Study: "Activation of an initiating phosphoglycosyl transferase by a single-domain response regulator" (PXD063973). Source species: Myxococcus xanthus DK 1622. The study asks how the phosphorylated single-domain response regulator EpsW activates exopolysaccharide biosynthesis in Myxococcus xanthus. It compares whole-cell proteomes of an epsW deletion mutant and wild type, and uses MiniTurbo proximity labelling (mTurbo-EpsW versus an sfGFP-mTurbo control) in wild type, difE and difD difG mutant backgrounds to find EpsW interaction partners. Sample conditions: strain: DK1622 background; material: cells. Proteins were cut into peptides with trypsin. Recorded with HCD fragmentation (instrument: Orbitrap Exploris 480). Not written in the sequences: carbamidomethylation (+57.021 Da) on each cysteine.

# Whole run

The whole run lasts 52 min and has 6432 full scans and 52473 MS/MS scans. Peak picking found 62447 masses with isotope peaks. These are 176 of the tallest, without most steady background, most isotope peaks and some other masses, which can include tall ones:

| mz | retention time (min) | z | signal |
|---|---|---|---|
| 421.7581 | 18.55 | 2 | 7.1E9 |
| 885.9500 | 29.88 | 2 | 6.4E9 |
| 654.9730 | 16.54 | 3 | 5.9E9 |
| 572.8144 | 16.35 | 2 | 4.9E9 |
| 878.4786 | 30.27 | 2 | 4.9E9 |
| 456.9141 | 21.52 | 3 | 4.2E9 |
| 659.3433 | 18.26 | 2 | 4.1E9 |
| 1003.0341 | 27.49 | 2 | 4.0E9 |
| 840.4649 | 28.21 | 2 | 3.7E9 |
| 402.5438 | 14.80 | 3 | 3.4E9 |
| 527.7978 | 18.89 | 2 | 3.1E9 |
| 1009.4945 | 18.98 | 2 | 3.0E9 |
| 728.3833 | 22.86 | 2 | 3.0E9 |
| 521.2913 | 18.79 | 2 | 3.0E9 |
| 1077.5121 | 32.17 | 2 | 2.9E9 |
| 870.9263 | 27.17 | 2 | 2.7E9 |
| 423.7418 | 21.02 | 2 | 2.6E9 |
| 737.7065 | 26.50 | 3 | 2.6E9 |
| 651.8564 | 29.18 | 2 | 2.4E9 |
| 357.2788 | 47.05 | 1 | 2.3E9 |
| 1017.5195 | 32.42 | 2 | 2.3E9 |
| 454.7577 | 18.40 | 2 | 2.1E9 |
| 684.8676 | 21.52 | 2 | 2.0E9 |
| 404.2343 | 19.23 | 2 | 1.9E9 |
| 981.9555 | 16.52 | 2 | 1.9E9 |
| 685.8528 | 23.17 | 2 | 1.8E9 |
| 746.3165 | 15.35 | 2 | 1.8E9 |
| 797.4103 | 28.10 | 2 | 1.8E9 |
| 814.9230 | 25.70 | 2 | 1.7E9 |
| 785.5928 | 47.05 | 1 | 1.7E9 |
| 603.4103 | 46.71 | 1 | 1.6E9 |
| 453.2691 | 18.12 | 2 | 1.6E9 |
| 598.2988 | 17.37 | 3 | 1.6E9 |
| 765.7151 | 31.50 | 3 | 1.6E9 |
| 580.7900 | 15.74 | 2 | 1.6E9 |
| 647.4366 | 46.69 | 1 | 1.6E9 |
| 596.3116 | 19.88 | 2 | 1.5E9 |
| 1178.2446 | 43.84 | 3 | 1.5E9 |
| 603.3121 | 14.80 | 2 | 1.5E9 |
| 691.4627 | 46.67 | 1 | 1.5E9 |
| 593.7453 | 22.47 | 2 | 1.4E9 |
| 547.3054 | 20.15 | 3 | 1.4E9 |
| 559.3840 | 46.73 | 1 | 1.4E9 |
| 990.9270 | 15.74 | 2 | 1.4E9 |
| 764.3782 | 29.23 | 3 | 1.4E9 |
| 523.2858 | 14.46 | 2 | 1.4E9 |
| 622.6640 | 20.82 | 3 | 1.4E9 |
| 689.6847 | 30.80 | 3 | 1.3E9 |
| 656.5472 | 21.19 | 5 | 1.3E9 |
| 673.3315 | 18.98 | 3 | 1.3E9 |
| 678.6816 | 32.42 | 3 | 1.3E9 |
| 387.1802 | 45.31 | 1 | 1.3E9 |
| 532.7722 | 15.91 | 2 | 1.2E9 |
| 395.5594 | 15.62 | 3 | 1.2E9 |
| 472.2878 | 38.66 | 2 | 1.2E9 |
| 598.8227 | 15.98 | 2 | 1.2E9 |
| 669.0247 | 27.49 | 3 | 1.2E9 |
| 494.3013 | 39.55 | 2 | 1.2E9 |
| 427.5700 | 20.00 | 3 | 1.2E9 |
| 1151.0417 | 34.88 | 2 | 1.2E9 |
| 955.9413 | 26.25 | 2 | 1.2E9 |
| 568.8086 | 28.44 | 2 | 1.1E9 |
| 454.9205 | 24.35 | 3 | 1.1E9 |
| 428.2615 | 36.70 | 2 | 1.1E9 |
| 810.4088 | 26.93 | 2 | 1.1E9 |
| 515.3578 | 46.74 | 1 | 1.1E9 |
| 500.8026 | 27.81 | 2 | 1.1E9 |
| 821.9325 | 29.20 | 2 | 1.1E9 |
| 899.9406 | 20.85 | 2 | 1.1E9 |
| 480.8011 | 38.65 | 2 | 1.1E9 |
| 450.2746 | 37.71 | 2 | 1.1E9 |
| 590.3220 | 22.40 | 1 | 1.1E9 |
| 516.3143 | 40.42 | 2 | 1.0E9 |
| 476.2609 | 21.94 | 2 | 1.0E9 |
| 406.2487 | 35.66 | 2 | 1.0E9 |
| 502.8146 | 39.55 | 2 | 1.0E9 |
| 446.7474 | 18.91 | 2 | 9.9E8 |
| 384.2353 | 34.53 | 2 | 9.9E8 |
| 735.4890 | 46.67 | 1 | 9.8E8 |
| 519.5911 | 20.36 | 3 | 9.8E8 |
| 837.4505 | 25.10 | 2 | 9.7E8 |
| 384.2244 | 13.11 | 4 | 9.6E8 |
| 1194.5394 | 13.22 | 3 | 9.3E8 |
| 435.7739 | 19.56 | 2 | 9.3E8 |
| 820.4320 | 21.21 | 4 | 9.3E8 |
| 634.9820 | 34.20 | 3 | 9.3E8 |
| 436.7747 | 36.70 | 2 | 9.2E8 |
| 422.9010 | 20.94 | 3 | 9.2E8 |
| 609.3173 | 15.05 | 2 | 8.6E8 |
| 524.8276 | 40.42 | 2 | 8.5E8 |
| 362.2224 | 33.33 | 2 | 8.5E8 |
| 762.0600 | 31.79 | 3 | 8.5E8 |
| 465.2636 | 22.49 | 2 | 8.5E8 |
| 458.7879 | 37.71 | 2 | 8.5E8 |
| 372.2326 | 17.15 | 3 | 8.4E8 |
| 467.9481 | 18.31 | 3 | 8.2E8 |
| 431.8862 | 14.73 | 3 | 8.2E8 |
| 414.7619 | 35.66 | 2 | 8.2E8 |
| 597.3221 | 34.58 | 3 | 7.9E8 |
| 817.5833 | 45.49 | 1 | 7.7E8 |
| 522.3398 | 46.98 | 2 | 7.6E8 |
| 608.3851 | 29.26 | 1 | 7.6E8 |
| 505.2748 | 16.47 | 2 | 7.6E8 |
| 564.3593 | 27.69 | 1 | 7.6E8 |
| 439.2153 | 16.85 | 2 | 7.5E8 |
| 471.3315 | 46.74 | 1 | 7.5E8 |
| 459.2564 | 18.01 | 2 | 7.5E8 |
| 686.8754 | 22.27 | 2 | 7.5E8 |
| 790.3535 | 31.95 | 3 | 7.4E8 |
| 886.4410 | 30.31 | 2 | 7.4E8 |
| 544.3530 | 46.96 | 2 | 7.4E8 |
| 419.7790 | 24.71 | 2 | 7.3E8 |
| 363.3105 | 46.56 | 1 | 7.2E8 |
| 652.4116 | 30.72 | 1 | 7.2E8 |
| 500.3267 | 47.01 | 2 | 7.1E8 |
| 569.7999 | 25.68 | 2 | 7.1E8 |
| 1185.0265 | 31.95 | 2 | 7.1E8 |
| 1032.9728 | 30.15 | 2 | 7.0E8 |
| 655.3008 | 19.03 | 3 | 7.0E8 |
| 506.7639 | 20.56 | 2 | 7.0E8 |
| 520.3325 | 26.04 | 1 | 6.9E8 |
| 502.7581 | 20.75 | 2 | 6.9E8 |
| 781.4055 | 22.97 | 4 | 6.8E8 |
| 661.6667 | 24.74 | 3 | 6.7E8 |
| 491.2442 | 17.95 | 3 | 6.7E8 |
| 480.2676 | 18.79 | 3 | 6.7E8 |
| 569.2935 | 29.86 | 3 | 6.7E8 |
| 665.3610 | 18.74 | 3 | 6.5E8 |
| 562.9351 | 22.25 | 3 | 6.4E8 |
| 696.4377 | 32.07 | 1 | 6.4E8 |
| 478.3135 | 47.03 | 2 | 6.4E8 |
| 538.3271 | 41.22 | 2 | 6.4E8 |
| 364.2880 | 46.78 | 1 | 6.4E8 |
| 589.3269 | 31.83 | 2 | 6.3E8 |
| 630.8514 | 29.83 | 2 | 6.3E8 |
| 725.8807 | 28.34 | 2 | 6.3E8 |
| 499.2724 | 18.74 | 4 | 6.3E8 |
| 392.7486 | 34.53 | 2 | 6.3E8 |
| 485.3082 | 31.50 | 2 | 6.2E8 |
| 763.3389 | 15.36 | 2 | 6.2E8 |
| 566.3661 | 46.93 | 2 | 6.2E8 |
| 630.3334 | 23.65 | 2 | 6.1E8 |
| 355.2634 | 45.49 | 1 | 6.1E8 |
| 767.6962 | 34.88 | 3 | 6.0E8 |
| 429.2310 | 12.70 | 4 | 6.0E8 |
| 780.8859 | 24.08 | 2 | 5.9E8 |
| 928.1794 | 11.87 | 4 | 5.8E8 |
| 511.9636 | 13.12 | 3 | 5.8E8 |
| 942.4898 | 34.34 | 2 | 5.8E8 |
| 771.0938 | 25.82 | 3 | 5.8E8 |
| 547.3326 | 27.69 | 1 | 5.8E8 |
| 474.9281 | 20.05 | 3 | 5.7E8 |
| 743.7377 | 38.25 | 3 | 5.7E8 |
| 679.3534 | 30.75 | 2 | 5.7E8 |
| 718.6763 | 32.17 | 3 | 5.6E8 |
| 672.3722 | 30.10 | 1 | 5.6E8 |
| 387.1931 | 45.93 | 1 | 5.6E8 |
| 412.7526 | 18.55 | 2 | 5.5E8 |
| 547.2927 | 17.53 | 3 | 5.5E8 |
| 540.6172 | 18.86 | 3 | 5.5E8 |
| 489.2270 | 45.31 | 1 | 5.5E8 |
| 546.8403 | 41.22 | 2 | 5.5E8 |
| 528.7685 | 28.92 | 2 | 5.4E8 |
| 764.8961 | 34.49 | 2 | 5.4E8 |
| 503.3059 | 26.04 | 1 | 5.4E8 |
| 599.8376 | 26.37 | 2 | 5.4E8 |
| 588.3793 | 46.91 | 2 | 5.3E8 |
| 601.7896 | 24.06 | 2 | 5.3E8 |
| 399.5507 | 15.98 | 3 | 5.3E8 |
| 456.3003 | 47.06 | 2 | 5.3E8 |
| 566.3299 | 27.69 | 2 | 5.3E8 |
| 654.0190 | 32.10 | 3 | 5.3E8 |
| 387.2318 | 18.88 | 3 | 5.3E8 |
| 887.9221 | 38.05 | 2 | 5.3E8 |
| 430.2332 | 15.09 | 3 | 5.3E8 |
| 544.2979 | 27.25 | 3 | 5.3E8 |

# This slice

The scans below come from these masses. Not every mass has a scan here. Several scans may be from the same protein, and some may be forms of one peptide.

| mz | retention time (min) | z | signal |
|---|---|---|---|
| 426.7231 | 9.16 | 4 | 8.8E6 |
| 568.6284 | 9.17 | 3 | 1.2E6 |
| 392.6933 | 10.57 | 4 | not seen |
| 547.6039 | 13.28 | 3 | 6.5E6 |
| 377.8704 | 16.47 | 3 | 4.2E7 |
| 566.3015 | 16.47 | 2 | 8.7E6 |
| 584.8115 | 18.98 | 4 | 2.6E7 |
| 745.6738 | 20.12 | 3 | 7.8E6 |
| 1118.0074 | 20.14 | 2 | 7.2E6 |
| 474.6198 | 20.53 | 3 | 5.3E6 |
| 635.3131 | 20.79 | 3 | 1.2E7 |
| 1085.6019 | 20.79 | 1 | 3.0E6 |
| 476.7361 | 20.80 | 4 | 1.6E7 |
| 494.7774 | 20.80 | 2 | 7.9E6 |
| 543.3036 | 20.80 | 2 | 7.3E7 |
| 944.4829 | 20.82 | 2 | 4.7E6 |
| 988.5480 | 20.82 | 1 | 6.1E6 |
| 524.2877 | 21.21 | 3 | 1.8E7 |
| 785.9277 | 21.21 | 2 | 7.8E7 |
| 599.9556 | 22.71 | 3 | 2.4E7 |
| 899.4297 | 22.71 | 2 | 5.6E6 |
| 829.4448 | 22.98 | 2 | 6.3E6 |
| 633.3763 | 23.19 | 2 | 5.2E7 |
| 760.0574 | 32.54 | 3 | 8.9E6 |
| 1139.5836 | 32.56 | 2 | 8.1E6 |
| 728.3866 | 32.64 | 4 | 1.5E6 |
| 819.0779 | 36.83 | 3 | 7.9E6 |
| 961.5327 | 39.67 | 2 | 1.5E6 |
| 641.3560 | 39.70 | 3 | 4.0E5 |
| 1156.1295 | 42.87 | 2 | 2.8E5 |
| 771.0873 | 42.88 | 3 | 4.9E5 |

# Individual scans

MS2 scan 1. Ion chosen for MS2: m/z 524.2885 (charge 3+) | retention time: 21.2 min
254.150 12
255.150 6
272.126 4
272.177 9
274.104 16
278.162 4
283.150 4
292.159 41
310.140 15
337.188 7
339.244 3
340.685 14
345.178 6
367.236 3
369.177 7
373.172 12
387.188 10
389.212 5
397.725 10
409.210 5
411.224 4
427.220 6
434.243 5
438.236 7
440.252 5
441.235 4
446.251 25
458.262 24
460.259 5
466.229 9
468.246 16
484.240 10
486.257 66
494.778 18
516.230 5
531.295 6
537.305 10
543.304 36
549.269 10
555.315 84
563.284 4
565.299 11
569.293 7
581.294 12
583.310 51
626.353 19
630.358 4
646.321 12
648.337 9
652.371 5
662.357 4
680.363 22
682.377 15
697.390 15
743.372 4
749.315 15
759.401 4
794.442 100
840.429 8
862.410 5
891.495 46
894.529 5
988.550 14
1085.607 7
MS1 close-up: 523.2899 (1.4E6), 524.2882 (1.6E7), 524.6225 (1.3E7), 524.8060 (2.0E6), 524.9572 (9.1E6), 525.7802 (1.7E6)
Peptide: LTGDVPPPPAAPPDVK, 99%
Source protein: Uncharacterized protein (MXAN_2454, Q1D9J9)
Ion assignments:
m/z 254.150: b3-H2O
m/z 272.126: int GDV
m/z 274.104: int TGD
m/z 278.162: y5²⁺
m/z 310.140: int PPD
m/z 337.188: int PPAA
m/z 340.685: y7-NH3²⁺
m/z 369.177: b4-H2O
m/z 373.172: int TGDV
m/z 387.188: b4
m/z 389.212: y8-NH3²⁺
m/z 397.725: y8²⁺
m/z 409.210: int DVPP
m/z 434.243: int PPPAA
m/z 440.252: y4-H2O
m/z 441.235: y4-NH3
m/z 446.251: y9²⁺
m/z 458.262: y4
m/z 460.259: int PPPPA
m/z 468.246: b5-H2O
m/z 486.257: b5
m/z 494.778: y10²⁺
m/z 531.295: int PPPPAA
m/z 537.305: y5-H2O
m/z 543.304: y11²⁺
m/z 549.269: int PAAPPD
m/z 555.315: y5
m/z 565.299: b6-H2O
m/z 583.310: b6
m/z 626.353: y6
m/z 652.371: a7
m/z 662.357: b7-H2O
m/z 680.363: b7
m/z 697.390: y7
m/z 759.401: b8-H2O
m/z 794.442: y8
m/z 891.495: y9
m/z 988.550: y10
m/z 1085.607: y11

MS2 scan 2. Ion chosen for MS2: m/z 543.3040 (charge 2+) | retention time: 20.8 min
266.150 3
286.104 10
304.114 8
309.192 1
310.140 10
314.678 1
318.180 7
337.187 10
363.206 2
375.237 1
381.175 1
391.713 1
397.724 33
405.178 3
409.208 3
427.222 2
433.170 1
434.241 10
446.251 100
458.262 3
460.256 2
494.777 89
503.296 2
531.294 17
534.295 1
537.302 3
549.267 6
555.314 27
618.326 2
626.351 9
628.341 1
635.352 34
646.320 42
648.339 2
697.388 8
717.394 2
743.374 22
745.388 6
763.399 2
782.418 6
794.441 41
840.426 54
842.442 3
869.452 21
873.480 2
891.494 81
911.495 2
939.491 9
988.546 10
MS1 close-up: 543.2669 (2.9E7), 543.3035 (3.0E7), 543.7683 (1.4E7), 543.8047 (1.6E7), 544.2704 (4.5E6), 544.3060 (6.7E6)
Compared with scan 1, this peptide measures about 485.25 Da lighter. Recurring here: that scan's y6, y7, y8, y8²⁺, y9, y9²⁺, y10 and y10²⁺.
Peptide: PPPPAAPPDVK, 99%
Source protein: Uncharacterized protein (MXAN_2454, Q1D9J9)
Ion assignments:
m/z 266.150: int PPA
m/z 310.140: int PPD
m/z 337.187: int PPAA
m/z 363.206: int PPPA
m/z 381.175: int APPD
m/z 397.724: y8²⁺
m/z 409.208: int PPDV
m/z 434.241: int PPPAA
m/z 446.251: y9²⁺
m/z 458.262: y4
m/z 460.256: b5
m/z 494.777: y10²⁺
m/z 503.296: a6
m/z 531.294: b6
m/z 534.295: parent-H2O²⁺
m/z 537.302: y5-H2O
m/z 549.267: int PAAPPD
m/z 555.314: y5
m/z 626.351: y6
m/z 628.341: b7
m/z 697.388: y7
m/z 794.441: y8
m/z 840.426: b9
m/z 873.480: y9-H2O
m/z 891.494: y9
m/z 911.495: a10
m/z 939.491: b10
m/z 988.546: y10

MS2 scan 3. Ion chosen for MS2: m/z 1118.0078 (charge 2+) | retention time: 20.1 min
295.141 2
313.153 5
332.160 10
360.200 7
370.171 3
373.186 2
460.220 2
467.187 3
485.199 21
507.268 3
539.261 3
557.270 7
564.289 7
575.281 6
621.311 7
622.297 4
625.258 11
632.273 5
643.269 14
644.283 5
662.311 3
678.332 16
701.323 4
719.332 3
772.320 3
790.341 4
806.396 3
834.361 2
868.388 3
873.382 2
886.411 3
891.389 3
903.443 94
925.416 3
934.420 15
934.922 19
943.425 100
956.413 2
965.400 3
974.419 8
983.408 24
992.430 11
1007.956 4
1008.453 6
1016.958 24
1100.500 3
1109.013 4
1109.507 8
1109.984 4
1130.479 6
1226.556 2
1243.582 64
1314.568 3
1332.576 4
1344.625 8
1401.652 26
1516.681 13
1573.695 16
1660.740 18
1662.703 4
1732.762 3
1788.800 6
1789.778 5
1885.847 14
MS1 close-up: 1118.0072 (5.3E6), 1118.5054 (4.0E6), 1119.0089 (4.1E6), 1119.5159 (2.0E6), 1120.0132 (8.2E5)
Peptide: TTFPGASGN(deam)GTPQDPQGGGFGQR, 99%
Source protein: Uncharacterized protein (MXAN_2719, Q1D8T7)
Ion assignments:
m/z 313.153: int PGAS
m/z 332.160: b3-H2O
m/z 360.200: y3
m/z 370.171: int PGASG
m/z 373.186: int FPGA
m/z 485.199: int PGASGN(deam)
m/z 507.268: y4
m/z 557.270: b6-H2O
m/z 564.289: y5
m/z 575.281: b6
m/z 621.311: y6
m/z 622.297: y12²⁺
m/z 662.311: b7
m/z 678.332: y7
m/z 701.323: y14²⁺
m/z 719.332: b8
m/z 806.396: y8
m/z 834.361: b9
m/z 873.382: b10-H2O
m/z 886.411: y9-NH3
m/z 891.389: b10
m/z 903.443: y9
m/z 934.420: y20-H2O²⁺
m/z 934.922: y20-NH3²⁺
m/z 943.425: y20²⁺
m/z 974.419: b11-H2O
m/z 992.430: b11
m/z 1007.956: y21-H2O²⁺
m/z 1008.453: y21-NH3²⁺
m/z 1016.958: y21²⁺
m/z 1109.013: parent-H2O²⁺
m/z 1109.507: parent-NH3²⁺
m/z 1226.556: y12-NH3
m/z 1243.582: y12
m/z 1314.568: b14-H2O
m/z 1332.576: b14
m/z 1344.625: y13
m/z 1401.652: y14
m/z 1516.681: y15
m/z 1573.695: y16
m/z 1660.740: y17
m/z 1788.800: y19
m/z 1885.847: y20

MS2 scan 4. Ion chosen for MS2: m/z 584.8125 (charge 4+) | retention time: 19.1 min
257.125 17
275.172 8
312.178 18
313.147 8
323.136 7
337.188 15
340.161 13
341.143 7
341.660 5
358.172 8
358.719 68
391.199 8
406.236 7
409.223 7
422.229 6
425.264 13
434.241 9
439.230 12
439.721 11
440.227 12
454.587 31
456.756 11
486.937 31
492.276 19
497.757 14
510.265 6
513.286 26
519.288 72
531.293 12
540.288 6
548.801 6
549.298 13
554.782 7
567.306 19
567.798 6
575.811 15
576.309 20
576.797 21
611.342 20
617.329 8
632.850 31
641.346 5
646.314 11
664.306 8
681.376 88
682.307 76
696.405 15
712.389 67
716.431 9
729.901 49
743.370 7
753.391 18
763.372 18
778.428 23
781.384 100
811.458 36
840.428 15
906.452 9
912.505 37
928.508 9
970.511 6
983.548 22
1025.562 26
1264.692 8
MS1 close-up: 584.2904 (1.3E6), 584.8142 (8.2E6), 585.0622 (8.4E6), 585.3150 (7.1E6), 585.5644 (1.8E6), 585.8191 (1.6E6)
Peptide: HASLTGDVPPPPAAPPDVK(me)AEQK, 65%; or HASLTGDVPPPPAAPPDVKAE(me)QK, 20%
Source protein: Uncharacterized protein (MXAN_2454, Q1D9J9)
Ion assignments, assuming the first:
m/z 275.172: y2
m/z 337.188: int PPAA
m/z 341.660: b7²⁺
m/z 358.719: y6²⁺
m/z 391.199: b8²⁺
m/z 409.223: b4
m/z 434.241: int PPPAA
m/z 439.721: b9²⁺
m/z 440.227: b9²⁺ 13C
m/z 454.587: y13³⁺
m/z 486.937: y14³⁺
m/z 510.265: b5
m/z 513.286: y9²⁺
m/z 519.288: y15³⁺
m/z 531.293: int PPPPAA
m/z 540.288: y10-NH3²⁺
m/z 548.801: y10²⁺
m/z 575.811: y11-NH3²⁺
m/z 576.309: y11-NH3²⁺ 13C
m/z 632.850: y12²⁺
m/z 664.306: b7-H2O
m/z 681.376: y13²⁺
m/z 716.431: y6
m/z 729.901: y14²⁺
m/z 753.391: b16²⁺
m/z 763.372: b8-H2O
m/z 778.428: y15²⁺
m/z 781.384: b8
m/z 928.508: y8
m/z 1025.562: y9
m/z 1264.692: y12

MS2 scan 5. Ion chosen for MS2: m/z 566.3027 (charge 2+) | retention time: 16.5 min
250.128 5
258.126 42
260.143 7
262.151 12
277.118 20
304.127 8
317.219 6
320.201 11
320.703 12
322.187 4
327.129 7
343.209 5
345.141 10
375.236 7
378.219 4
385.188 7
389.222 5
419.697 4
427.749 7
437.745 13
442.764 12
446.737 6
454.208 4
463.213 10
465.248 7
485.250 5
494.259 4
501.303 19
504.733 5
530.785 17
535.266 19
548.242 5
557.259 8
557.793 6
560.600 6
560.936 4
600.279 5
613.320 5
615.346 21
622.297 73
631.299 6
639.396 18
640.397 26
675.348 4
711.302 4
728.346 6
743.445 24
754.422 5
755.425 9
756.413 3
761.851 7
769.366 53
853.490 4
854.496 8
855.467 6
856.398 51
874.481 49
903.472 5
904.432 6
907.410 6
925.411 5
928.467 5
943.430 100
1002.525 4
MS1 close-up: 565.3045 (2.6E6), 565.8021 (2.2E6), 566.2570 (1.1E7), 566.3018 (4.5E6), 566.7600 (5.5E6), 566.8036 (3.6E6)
Peptide: AWMKNPSLGK, 99%
Source protein: Uncharacterized protein (MXAN_2454, Q1D9J9)
Ion assignments:
m/z 258.126: b2
m/z 317.219: y3
m/z 437.745: y8²⁺
m/z 501.303: y5
m/z 530.785: y9²⁺
m/z 557.793: parent-NH3²⁺
m/z 615.346: y6
m/z 631.299: b5
m/z 728.346: b6
m/z 743.445: y7
m/z 874.481: y8
m/z 928.467: b8
Probably co-isolated: STSSFSCLSR (2+, m/z 566.26): y2 262.151, y3 375.236, y4 535.266, y5 622.297, y6 769.366, y7 856.398, y8 943.430

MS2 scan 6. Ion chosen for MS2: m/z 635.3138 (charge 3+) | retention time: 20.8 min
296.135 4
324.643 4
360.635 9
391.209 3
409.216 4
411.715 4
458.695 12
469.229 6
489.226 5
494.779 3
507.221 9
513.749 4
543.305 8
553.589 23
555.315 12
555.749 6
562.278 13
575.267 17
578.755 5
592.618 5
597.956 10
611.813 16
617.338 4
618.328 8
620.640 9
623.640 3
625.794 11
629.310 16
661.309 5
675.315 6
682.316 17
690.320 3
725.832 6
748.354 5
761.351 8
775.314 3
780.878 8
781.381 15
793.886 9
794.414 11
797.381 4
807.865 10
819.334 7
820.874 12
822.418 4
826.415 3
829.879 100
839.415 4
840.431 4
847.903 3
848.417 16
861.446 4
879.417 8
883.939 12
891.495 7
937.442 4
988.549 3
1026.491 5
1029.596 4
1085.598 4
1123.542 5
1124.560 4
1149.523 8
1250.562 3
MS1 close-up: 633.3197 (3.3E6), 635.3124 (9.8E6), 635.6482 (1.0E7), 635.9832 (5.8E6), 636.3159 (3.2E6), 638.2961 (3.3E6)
Relative to scan 1, the neutral mass is about 333.08 Da heavier. Shared peaks include that scan's y5, y9, y10, y10²⁺, y11 and y11²⁺. Moved by the same mass: that scan's b5 to 819.334 (b8 here).
Peptide: HASLTGDVPPPPAAPPDVK plus a calcium ion in place of two protons (+37.947 Da), site not determined, 90%
Source protein: Uncharacterized protein (MXAN_2454, Q1D9J9)
Ion assignments:
m/z 296.135: b3
m/z 360.635: b7²⁺
m/z 391.209: b4-H2O
m/z 409.216: b4
m/z 458.695: b9²⁺
m/z 494.779: y10²⁺
m/z 507.221: b10²⁺
m/z 543.305: y11²⁺
m/z 555.315: y5
m/z 555.749: b11²⁺
m/z 629.310: parent-H2O³⁺
m/z 675.315: b14²⁺
m/z 748.354: y15²⁺
m/z 819.334: b8
m/z 820.874: b17-H2O²⁺
m/z 829.879: b17²⁺
m/z 839.415: y17-H2O²⁺
m/z 848.417: y17²⁺
m/z 879.417: b18²⁺
m/z 883.939: y18²⁺
m/z 891.495: y9
m/z 988.549: y10
m/z 1085.598: y11

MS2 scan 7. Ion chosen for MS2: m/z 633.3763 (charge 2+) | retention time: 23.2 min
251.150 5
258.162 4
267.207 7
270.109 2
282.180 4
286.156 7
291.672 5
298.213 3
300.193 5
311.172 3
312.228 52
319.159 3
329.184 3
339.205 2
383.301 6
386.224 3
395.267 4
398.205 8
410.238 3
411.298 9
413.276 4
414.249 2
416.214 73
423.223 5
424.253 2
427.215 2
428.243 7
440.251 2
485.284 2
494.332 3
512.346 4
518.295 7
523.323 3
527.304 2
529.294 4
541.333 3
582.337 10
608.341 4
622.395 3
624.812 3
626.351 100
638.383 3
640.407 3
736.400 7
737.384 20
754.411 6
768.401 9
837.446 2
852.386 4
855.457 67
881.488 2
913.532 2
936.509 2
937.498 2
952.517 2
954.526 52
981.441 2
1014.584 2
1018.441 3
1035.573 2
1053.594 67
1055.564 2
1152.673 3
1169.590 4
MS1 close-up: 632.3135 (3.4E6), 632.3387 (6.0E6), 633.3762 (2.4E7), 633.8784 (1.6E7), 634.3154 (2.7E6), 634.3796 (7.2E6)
Peptide: LVVVTQPLPDGK, 99%
Source protein: Lipoprotein (MXAN_6521, Q1CY79)
Ion assignments:
m/z 270.109: int PDG
m/z 282.180: int VVT-H2O
m/z 298.213: int VVV
m/z 300.193: int VVT
m/z 311.172: int VTQ-H2O
m/z 312.228: b3
m/z 319.159: y3
m/z 329.184: int VTQ
m/z 339.205: int QPL
m/z 383.301: a4
m/z 398.205: y4-H2O
m/z 411.298: b4
m/z 416.214: y4
m/z 423.223: int PLPD
m/z 440.251: int TQPL
m/z 494.332: b5-H2O
m/z 512.346: b5
m/z 518.295: y10-H2O²⁺
m/z 527.304: y10²⁺
m/z 529.294: y5
m/z 608.341: y6-H2O
m/z 622.395: b6-H2O
m/z 626.351: y6
m/z 640.407: b6
m/z 736.400: y7-H2O
m/z 737.384: y7-NH3
m/z 754.411: y7
m/z 837.446: y8-H2O
m/z 855.457: y8
m/z 936.509: y9-H2O
m/z 937.498: y9-NH3
m/z 954.526: y9
m/z 1035.573: y10-H2O
m/z 1053.594: y10
m/z 1152.673: y11

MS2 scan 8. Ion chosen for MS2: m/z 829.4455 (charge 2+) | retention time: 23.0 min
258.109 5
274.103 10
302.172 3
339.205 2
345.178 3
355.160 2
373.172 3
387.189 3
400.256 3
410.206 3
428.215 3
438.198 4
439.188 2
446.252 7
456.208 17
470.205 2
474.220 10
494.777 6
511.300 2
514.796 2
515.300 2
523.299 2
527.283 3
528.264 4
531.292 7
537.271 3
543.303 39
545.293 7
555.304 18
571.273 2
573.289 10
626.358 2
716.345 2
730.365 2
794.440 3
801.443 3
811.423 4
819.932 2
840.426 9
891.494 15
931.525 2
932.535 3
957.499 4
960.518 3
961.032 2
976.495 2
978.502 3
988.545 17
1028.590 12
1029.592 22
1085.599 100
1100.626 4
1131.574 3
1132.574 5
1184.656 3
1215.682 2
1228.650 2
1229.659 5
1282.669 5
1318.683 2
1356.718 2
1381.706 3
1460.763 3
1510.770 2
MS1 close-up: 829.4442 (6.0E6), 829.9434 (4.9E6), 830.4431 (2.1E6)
Against scan 1, this peptide measures about 87.03 Da heavier. The peaks in common include that scan's y6, y8, y9, y9²⁺, y10, y10²⁺, y11 and y11²⁺. Shifted by that mass: that scan's b4 to 474.220 (b5 here), b5 to 573.289 (b6 here).
Peptide: SLTGDVPPPPAAPPDVK, 99%
Source protein: Uncharacterized protein (MXAN_2454, Q1D9J9)
Ion assignments:
m/z 274.103: int TGD
m/z 302.172: b3
m/z 373.172: int TGDV
m/z 387.189: int LTGD
m/z 446.252: y9²⁺
m/z 456.208: b5-H2O
m/z 474.220: b5
m/z 494.777: y10²⁺
m/z 531.292: int PPPPAA
m/z 543.303: y11²⁺
m/z 545.293: a6
m/z 573.289: b6
m/z 626.358: y6
m/z 794.440: y8
m/z 891.494: y9
m/z 988.545: y10
m/z 1085.599: y11
m/z 1282.669: y13-NH3
m/z 1356.718: y14

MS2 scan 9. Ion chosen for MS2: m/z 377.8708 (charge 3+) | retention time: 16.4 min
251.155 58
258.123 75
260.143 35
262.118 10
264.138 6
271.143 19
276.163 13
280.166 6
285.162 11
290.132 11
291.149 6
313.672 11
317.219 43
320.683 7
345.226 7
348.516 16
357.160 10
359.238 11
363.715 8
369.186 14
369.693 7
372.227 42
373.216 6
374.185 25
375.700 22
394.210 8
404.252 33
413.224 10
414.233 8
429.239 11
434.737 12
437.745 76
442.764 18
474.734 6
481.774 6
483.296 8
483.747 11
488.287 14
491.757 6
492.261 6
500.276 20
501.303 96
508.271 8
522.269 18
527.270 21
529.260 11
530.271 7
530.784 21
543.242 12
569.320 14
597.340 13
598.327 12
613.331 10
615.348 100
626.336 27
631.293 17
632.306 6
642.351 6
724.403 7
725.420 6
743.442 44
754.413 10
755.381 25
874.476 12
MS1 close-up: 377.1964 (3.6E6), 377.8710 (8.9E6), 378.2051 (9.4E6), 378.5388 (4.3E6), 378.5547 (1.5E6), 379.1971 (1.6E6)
Same neutral mass as scan 5, at another charge and at about the same time. The peaks in common include that scan's b2, y3, y5, y6, y7, y8, y8²⁺ and y9²⁺.
Peptide: AWMKNPSLGK, 99%
Source protein: Uncharacterized protein (MXAN_2454, Q1D9J9)
Ion assignments:
m/z 251.155: y5²⁺
m/z 258.123: b2
m/z 260.143: int MK
m/z 317.219: y3
m/z 363.715: y7-NH3²⁺
m/z 372.227: y7²⁺
m/z 374.185: int MKN
m/z 404.252: y4
m/z 437.745: y8²⁺
m/z 483.296: y5-H2O
m/z 501.303: y5
m/z 522.269: y9-NH3²⁺
m/z 530.784: y9²⁺
m/z 597.340: y6-H2O
m/z 615.348: y6
m/z 743.442: y7
m/z 874.476: y8

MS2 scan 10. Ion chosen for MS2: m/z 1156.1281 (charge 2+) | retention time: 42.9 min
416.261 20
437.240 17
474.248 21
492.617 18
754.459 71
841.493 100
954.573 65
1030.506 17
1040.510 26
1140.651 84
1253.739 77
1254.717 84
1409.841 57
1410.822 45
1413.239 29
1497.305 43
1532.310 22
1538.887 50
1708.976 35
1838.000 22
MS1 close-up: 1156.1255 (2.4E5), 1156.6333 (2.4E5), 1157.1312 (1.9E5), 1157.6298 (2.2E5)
Peptide: TLCVEGLEGVLWLSPQIQLR, 99%
Source protein: Lipoprotein (MXAN_6521, Q1CY79)
Ion assignments:
m/z 416.261: y3
m/z 754.459: y6
m/z 841.493: y7
m/z 954.573: y8
m/z 1040.510: b10-H2O
m/z 1140.651: y9
m/z 1253.739: y10
m/z 1409.841: y12
m/z 1538.887: y13
m/z 1708.976: y15
m/z 1838.000: y16

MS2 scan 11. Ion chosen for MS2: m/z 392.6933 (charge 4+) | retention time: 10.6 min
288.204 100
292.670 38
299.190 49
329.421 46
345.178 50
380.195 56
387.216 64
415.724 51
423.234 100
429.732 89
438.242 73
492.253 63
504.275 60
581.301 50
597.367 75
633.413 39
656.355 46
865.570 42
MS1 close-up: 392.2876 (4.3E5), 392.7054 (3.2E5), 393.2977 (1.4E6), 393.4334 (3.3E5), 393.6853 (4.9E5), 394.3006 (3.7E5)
Peptide: unknown

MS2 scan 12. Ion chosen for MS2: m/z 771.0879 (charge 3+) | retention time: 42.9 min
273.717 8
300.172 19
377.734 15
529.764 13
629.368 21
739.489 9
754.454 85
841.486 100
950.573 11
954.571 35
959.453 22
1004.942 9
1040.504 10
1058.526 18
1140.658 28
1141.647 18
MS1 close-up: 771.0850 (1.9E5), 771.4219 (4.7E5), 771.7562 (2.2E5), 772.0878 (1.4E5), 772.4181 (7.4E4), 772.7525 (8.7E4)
Same neutral mass as scan 10, at another charge and at about the same time. Shared peaks include that scan's y6, y7, y8 and y9.
Peptide: TLCVEGLEGVLWLSPQIQLR, 90%
Source protein: Lipoprotein (MXAN_6521, Q1CY79)
Ion assignments:
m/z 300.172: int LW
m/z 377.734: y6²⁺
m/z 754.454: y6
m/z 841.486: y7
m/z 954.571: y8
m/z 959.453: b9
m/z 1040.504: b10-H2O
m/z 1058.526: b10
m/z 1140.658: y9

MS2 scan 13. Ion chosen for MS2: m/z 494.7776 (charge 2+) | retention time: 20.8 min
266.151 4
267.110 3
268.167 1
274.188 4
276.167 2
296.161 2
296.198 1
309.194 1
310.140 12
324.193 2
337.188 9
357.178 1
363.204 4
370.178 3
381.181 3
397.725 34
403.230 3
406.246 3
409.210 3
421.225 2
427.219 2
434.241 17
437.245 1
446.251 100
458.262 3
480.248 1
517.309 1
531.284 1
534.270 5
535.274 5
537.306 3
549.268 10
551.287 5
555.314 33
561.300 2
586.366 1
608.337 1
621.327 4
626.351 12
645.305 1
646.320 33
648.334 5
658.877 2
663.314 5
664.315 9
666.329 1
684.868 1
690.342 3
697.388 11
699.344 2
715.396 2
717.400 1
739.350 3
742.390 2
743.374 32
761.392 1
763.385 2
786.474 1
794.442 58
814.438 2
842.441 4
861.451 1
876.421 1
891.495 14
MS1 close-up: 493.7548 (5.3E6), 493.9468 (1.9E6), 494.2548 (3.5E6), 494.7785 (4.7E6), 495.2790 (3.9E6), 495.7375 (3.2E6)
Against scan 2, this peptide measures about 97.05 Da lighter. The two peak together, so the shorter may have broken off the longer in the ion source. Shared peaks include scan 2's y4, y5, y6, y7, y8, y8²⁺, y9 and y9²⁺. Moved by the same mass: scan 2's b5 to 363.204 (b4 here), b6 to 434.241 (b5 here), b9 to 743.374 (b8 here), b10 to 842.441 (b9 here).
Peptide: PPPAAPPDVK, 99%
Source protein: Uncharacterized protein (MXAN_2454, Q1D9J9)
Ion assignments:
m/z 266.151: int PPA
m/z 310.140: int PPD
m/z 337.188: int PPAA
m/z 363.204: b4
m/z 397.725: y8²⁺
m/z 406.246: a5
m/z 409.210: int PPDV
m/z 434.241: b5
m/z 437.245: y9-H2O²⁺
m/z 446.251: y9²⁺
m/z 458.262: y4
m/z 537.306: y5-H2O
m/z 549.268: int PAAPPD
m/z 555.314: y5
m/z 608.337: y6-H2O
m/z 626.351: y6
m/z 697.388: y7
m/z 743.374: b8
m/z 794.442: y8
m/z 842.441: b9
m/z 891.495: y9

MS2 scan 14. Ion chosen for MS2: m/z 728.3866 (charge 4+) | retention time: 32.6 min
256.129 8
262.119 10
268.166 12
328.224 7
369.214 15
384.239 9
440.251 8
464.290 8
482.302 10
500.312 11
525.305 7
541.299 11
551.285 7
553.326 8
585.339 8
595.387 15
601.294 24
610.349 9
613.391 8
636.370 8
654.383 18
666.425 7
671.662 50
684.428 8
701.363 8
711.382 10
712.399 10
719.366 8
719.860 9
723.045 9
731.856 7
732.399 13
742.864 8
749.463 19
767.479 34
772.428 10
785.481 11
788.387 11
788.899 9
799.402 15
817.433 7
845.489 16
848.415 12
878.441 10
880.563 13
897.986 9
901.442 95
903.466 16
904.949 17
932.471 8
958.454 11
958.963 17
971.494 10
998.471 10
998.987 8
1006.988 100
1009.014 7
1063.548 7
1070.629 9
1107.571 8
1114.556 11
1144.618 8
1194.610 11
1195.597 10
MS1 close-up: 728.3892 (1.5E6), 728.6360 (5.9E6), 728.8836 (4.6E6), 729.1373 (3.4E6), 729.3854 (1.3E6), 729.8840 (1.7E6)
Peptide: LLTATLATLPNPELSEADKDEKIELGE, 90%
Source protein: Lipoprotein (MXAN_6521, Q1CY79)
Ion assignments:
m/z 328.224: b3
m/z 482.302: b5-H2O
m/z 500.312: b5
m/z 551.285: int PNPEL
m/z 595.387: b6-H2O
m/z 601.294: y16³⁺
m/z 613.391: b6
m/z 666.425: b7-H2O
m/z 671.662: y18³⁺
m/z 684.428: b7
m/z 731.856: y13²⁺
m/z 767.479: b8-H2O
m/z 785.481: b8
m/z 788.387: y14²⁺
m/z 817.433: y7
m/z 880.563: b9-H2O
m/z 901.442: y16²⁺
m/z 932.471: y8
m/z 958.454: y17²⁺
m/z 958.963: y17²⁺ 13C
m/z 998.471: y18-NH3²⁺
m/z 1006.988: y18²⁺
m/z 1063.548: y19²⁺

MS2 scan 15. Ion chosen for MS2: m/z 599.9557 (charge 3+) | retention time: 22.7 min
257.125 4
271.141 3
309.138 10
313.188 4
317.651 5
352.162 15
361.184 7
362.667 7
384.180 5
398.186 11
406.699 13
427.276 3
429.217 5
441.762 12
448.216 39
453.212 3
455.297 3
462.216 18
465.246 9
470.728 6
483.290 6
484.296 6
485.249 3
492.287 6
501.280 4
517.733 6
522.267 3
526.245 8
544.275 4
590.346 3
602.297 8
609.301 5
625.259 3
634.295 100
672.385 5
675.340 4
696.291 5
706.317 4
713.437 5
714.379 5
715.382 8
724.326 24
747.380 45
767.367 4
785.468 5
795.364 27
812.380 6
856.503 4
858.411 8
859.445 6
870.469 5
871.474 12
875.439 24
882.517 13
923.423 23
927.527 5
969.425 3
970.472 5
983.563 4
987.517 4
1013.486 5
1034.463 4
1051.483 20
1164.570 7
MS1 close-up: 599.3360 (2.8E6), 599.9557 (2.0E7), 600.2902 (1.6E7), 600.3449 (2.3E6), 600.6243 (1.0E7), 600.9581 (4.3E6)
Peptide: VDHIGSDAQQLWSDAR, 99%
Source protein: Uncharacterized protein (MXAN_2719, Q1D8T7)
Ion assignments:
m/z 257.125: int QQ
m/z 309.138: y5-NH3²⁺
m/z 317.651: y5²⁺
m/z 352.162: b3
m/z 361.184: y3
m/z 362.667: b7²⁺
m/z 398.186: b8²⁺
m/z 429.217: y7-H2O²⁺
m/z 448.216: y4
m/z 453.212: b9-H2O²⁺
m/z 462.216: b9²⁺
m/z 465.246: b4
m/z 517.733: b10-NH3²⁺
m/z 522.267: b5
m/z 526.245: b10²⁺
m/z 609.301: b6
m/z 634.295: y5
m/z 706.317: b7-H2O
m/z 724.326: b7
m/z 747.380: y6
m/z 767.367: a8
m/z 795.364: b8
m/z 812.380: b15²⁺
m/z 858.411: y7-NH3
m/z 875.439: y7
m/z 923.423: b9
m/z 1034.463: b10-NH3
m/z 1051.483: b10
m/z 1164.570: b11

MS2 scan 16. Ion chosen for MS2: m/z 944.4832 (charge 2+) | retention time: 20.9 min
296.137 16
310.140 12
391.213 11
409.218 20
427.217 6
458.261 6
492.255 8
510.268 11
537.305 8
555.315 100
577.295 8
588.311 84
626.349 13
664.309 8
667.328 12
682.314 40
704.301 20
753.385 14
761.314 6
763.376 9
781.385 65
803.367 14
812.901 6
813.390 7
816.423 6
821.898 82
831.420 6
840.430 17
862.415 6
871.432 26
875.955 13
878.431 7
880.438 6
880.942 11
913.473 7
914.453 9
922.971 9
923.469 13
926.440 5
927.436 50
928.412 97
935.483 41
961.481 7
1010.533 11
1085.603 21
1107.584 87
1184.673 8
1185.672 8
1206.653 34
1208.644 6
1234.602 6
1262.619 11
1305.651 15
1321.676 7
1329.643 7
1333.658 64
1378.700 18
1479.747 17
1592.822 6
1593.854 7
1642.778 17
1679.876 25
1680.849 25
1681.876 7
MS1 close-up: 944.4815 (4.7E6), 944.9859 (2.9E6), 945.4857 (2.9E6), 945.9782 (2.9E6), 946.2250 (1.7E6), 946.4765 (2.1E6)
Peptide: no reliable match

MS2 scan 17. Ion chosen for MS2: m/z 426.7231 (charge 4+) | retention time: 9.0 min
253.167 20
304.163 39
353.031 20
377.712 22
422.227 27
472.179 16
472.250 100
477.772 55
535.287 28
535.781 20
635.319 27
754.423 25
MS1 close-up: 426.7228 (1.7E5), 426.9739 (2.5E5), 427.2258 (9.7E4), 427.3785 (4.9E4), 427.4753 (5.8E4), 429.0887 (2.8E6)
Peptide: LRSDYDTVDKHQVK, 90%
Source protein: Lipoprotein (MXAN_6521, Q1CY79)
Ion assignments:
m/z 253.167: b2-NH3
m/z 377.712: y6²⁺
m/z 422.227: parent-H2O⁴⁺
m/z 472.250: b4
m/z 477.772: y8²⁺
m/z 535.287: y9²⁺
m/z 635.319: b5
m/z 754.423: y6

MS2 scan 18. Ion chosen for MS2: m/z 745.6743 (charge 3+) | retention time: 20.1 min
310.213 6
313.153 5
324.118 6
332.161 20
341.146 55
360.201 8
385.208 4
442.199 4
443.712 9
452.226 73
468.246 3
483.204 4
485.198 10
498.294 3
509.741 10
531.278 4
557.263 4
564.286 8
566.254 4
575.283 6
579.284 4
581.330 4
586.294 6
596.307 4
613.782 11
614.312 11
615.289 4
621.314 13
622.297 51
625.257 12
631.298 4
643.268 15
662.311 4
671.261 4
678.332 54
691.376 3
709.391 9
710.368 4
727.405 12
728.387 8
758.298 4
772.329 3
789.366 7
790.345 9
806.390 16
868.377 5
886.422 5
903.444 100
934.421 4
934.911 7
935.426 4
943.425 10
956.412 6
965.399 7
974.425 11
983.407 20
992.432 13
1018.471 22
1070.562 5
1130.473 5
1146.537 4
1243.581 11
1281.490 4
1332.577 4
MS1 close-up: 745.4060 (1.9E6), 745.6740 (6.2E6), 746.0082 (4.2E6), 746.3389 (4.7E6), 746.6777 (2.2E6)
The same neutral mass as scan 3, at another charge and at about the same time. Shared peaks include that scan's y5, y6, y7, y8, y9, y12, y12²⁺ and y20²⁺.
Peptide: TTFPGASGN(deam)GTPQDPQGGGFGQR, 95%
Source protein: Uncharacterized protein (MXAN_2719, Q1D8T7)
Ion assignments:
m/z 313.153: int PGAS
m/z 332.161: b3-H2O
m/z 341.146: int PQD
m/z 360.201: y3
m/z 443.712: y9-NH3²⁺
m/z 452.226: y9²⁺
m/z 485.198: int PGASGN(deam)
m/z 509.741: y10²⁺
m/z 564.286: y5
m/z 566.254: int PQDPQ
m/z 575.283: b6
m/z 613.782: y12-NH3²⁺
m/z 621.314: y6
m/z 622.297: y12²⁺
m/z 662.311: b7
m/z 678.332: y7
m/z 789.366: y8-NH3
m/z 806.390: y8
m/z 886.422: y9-NH3
m/z 903.444: y9
m/z 934.421: y20-H2O²⁺
m/z 934.911: y20-NH3²⁺
m/z 943.425: y20²⁺
m/z 974.425: b11-H2O
m/z 992.432: b11
m/z 1018.471: y10
m/z 1146.537: y11
m/z 1243.581: y12
m/z 1332.577: b14

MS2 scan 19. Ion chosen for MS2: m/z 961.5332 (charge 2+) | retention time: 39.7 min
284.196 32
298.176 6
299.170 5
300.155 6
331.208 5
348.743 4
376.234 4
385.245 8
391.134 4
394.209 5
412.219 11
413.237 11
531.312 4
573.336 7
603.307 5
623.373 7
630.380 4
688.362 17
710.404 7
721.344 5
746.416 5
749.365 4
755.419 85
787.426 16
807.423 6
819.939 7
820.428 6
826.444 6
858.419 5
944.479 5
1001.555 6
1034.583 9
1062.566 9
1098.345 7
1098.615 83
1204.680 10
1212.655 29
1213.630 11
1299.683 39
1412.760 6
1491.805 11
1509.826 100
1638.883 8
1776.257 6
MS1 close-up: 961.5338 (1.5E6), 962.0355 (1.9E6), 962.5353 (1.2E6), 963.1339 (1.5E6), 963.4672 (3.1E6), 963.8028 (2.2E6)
Peptide: GLLEPLSNPTLVDELVGR, 99%
Source protein: DNA alkylation repair protein (MXAN_6290, Q1CYV7)
Ion assignments:
m/z 284.196: b3
m/z 298.176: int PLS
m/z 331.208: y3
m/z 385.245: a4
m/z 412.219: int PLSN
m/z 413.237: b4
m/z 573.336: y5
m/z 623.373: b6
m/z 688.362: y6
m/z 710.404: b7
m/z 746.416: y14-H2O²⁺
m/z 755.419: y14²⁺
m/z 787.426: y7
m/z 807.423: b8-NH3
m/z 819.939: y15²⁺
m/z 1001.555: y9
m/z 1098.615: y10
m/z 1212.655: y11
m/z 1299.683: y12
m/z 1412.760: y13
m/z 1491.805: y14-H2O
m/z 1509.826: y14
m/z 1638.883: y15

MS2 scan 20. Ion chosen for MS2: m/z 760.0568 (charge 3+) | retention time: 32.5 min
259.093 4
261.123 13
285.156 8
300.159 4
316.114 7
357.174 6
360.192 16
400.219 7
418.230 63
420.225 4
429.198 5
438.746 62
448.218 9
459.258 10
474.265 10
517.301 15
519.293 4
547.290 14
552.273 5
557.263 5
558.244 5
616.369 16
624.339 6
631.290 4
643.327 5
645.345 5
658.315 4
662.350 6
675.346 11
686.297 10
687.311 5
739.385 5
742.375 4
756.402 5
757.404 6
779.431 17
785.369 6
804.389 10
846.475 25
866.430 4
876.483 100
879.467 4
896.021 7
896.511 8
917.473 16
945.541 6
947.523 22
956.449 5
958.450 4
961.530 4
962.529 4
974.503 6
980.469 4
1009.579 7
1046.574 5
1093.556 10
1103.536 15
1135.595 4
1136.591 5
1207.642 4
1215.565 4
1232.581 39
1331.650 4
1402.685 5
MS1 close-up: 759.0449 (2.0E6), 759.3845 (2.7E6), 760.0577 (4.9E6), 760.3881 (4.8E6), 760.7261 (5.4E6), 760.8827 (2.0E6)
Peptide: VGQYVQELGEEVAPYVVPSSK, 99%
Source protein: Lipoprotein (MXAN_6521, Q1CY79)
Ion assignments:
m/z 259.093: int EE
m/z 261.123: int PY
m/z 285.156: b3
m/z 316.114: int GEE
m/z 360.192: int PYV
m/z 400.219: y4-H2O
m/z 418.230: y4
m/z 420.225: a4
m/z 429.198: int ELGE
m/z 438.746: y8²⁺
m/z 448.218: b4
m/z 459.258: int PYVV
m/z 474.265: y9²⁺
m/z 517.301: y5
m/z 519.293: a5
m/z 547.290: b5
m/z 616.369: y6
m/z 658.315: b6-NH3
m/z 675.346: b6
m/z 779.431: y7
m/z 804.389: b7
m/z 876.483: y8
m/z 917.473: b8
m/z 947.523: y9
m/z 974.503: b9
m/z 1103.536: b10
m/z 1215.565: b11-NH3
m/z 1232.581: b11
m/z 1331.650: b12
m/z 1402.685: b13

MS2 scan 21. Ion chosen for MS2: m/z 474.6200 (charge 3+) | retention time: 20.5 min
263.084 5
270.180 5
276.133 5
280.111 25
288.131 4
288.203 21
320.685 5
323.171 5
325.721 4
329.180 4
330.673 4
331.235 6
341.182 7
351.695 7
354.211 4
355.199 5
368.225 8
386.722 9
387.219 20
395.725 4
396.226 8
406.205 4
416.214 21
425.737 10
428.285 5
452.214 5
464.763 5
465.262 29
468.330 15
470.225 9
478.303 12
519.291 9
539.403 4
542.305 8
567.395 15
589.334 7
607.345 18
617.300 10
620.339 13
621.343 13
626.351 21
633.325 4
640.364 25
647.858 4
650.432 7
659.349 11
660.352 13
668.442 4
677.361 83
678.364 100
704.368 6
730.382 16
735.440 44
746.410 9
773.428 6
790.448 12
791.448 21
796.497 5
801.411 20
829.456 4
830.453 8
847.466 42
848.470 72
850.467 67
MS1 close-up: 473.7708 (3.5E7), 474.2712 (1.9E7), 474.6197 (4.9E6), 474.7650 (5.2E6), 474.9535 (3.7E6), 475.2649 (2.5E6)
Compared with scan 7, this peptide measures about 156.10 Da heavier. Recurring here: scan 7's y4 and y6. Moved by the same mass: that scan's b3 to 468.330 (b4 here), b4 to 567.395 (b5 here), b5 to 668.442 (b6 here), b6 to 796.497 (b7 here).
Peptide: RLVVVTQPLPDGK, 90%
Source protein: Lipoprotein (MXAN_6521, Q1CY79)
Ion assignments:
m/z 325.721: b6-H2O²⁺
m/z 416.214: y4
m/z 468.330: b4
m/z 539.403: a5
m/z 567.395: b5
m/z 626.351: y6
m/z 650.432: b6-H2O
m/z 668.442: b6
m/z 796.497: b7
Probably co-isolated: VGIGTFQPK (2+, m/z 473.77): b3 270.180, y4 519.291, y5 620.339, y6 677.361, y7 790.448, y8 847.466

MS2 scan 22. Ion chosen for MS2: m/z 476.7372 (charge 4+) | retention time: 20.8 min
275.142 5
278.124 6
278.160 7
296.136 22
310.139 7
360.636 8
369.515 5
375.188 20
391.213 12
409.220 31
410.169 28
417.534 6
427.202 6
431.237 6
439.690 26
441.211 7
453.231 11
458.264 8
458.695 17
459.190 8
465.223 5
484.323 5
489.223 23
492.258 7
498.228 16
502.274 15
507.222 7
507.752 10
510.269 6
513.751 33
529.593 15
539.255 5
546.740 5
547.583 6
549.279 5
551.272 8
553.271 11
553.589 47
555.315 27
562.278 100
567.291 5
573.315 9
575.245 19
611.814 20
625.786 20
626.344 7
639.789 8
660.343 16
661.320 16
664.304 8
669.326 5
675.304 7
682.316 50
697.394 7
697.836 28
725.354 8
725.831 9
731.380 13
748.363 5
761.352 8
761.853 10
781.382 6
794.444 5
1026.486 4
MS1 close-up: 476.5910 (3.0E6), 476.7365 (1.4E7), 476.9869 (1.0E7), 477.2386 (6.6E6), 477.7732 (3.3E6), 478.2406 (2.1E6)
Same neutral mass and time as scan 6, whose b3, b4, b7²⁺, b9²⁺, b10²⁺, b14²⁺, y5 and y15²⁺ are here too. So it is probably the same peptide, although on its own this scan gives no match.
Peptide: no peptide assigned

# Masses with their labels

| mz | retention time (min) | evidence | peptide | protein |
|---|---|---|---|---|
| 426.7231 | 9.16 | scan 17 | LRSDYDTVDKHQVK | Lipoprotein (Q1CY79) |
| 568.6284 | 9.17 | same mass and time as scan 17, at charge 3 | LRSDYDTVDKHQVK | Lipoprotein (Q1CY79) |
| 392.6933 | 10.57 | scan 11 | unassigned | - |
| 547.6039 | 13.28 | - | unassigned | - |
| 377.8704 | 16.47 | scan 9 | AWMKNPSLGK | Uncharacterized protein (Q1D9J9) |
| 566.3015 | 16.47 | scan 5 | AWMKNPSLGK | Uncharacterized protein (Q1D9J9) |
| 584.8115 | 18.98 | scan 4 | HASLTGDVPPPPAAPPDVK(me)AEQK (site uncertain) | Uncharacterized protein (Q1D9J9) |
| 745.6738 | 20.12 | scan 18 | TTFPGASGN(deam)GTPQDPQGGGFGQR | Uncharacterized protein (Q1D8T7) |
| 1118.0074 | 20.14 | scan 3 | TTFPGASGN(deam)GTPQDPQGGGFGQR | Uncharacterized protein (Q1D8T7) |
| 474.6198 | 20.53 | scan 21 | RLVVVTQPLPDGK | Lipoprotein (Q1CY79) |
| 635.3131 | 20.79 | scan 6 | HASLTGDVPPPPAAPPDVK and a calcium ion in place of two protons (+37.947 Da), position not fixed by the fragments | Uncharacterized protein (Q1D9J9) |
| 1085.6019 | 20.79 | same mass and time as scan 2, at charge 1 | PPPPAAPPDVK | Uncharacterized protein (Q1D9J9) |
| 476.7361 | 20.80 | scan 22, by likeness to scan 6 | HASLTGDVPPPPAAPPDVK + a calcium ion in place of two protons (+37.947 Da) (site open) | Uncharacterized protein (Q1D9J9) |
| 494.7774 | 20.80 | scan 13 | PPPAAPPDVK | Uncharacterized protein (Q1D9J9) |
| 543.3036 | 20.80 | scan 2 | PPPPAAPPDVK | Uncharacterized protein (Q1D9J9) |
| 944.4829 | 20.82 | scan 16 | unassigned | - |
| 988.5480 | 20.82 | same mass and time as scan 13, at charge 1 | PPPAAPPDVK | Uncharacterized protein (Q1D9J9) |
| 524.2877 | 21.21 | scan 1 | LTGDVPPPPAAPPDVK | Uncharacterized protein (Q1D9J9) |
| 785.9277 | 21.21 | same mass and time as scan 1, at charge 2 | LTGDVPPPPAAPPDVK | Uncharacterized protein (Q1D9J9) |
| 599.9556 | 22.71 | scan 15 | VDHIGSDAQQLWSDAR | Uncharacterized protein (Q1D8T7) |
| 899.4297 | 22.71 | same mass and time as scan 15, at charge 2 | VDHIGSDAQQLWSDAR | Uncharacterized protein (Q1D8T7) |
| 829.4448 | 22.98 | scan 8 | SLTGDVPPPPAAPPDVK | Uncharacterized protein (Q1D9J9) |
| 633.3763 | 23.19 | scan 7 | LVVVTQPLPDGK | Lipoprotein (Q1CY79) |
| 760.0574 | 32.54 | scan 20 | VGQYVQELGEEVAPYVVPSSK | Lipoprotein (Q1CY79) |
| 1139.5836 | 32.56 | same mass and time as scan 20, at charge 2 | VGQYVQELGEEVAPYVVPSSK | Lipoprotein (Q1CY79) |
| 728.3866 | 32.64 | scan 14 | LLTATLATLPNPELSEADKDEKIELGE | Lipoprotein (Q1CY79) |
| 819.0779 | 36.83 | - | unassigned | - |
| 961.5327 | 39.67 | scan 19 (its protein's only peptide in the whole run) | GLLEPLSNPTLVDELVGR | DNA alkylation repair protein (Q1CYV7) (rests on one peptide) |
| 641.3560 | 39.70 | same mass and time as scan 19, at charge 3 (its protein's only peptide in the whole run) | GLLEPLSNPTLVDELVGR | DNA alkylation repair protein (Q1CYV7) (rests on one peptide) |
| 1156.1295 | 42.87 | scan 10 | TLCVEGLEGVLWLSPQIQLR | Lipoprotein (Q1CY79) |
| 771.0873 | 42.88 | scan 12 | TLCVEGLEGVLWLSPQIQLR | Lipoprotein (Q1CY79) |

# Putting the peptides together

- Scans 1, 2, 4, 5, 6, 8, 9 and 13: 7 peptides of Uncharacterized protein (MXAN_2454, Q1D9J9). These scans cover residues 152-174 and 181-190 of its 193 residues.
- Scans 3, 15 and 18: 2 peptides of Uncharacterized protein (MXAN_2719, Q1D8T7). These scans cover residues 2-40 of its 144 residues.
- Scans 7, 10, 12, 14, 17, 20 and 21: 6 peptides of Lipoprotein (MXAN_6521, Q1CY79). These scans cover residues 25-51, 91-110 and 151-198 of its 198 residues.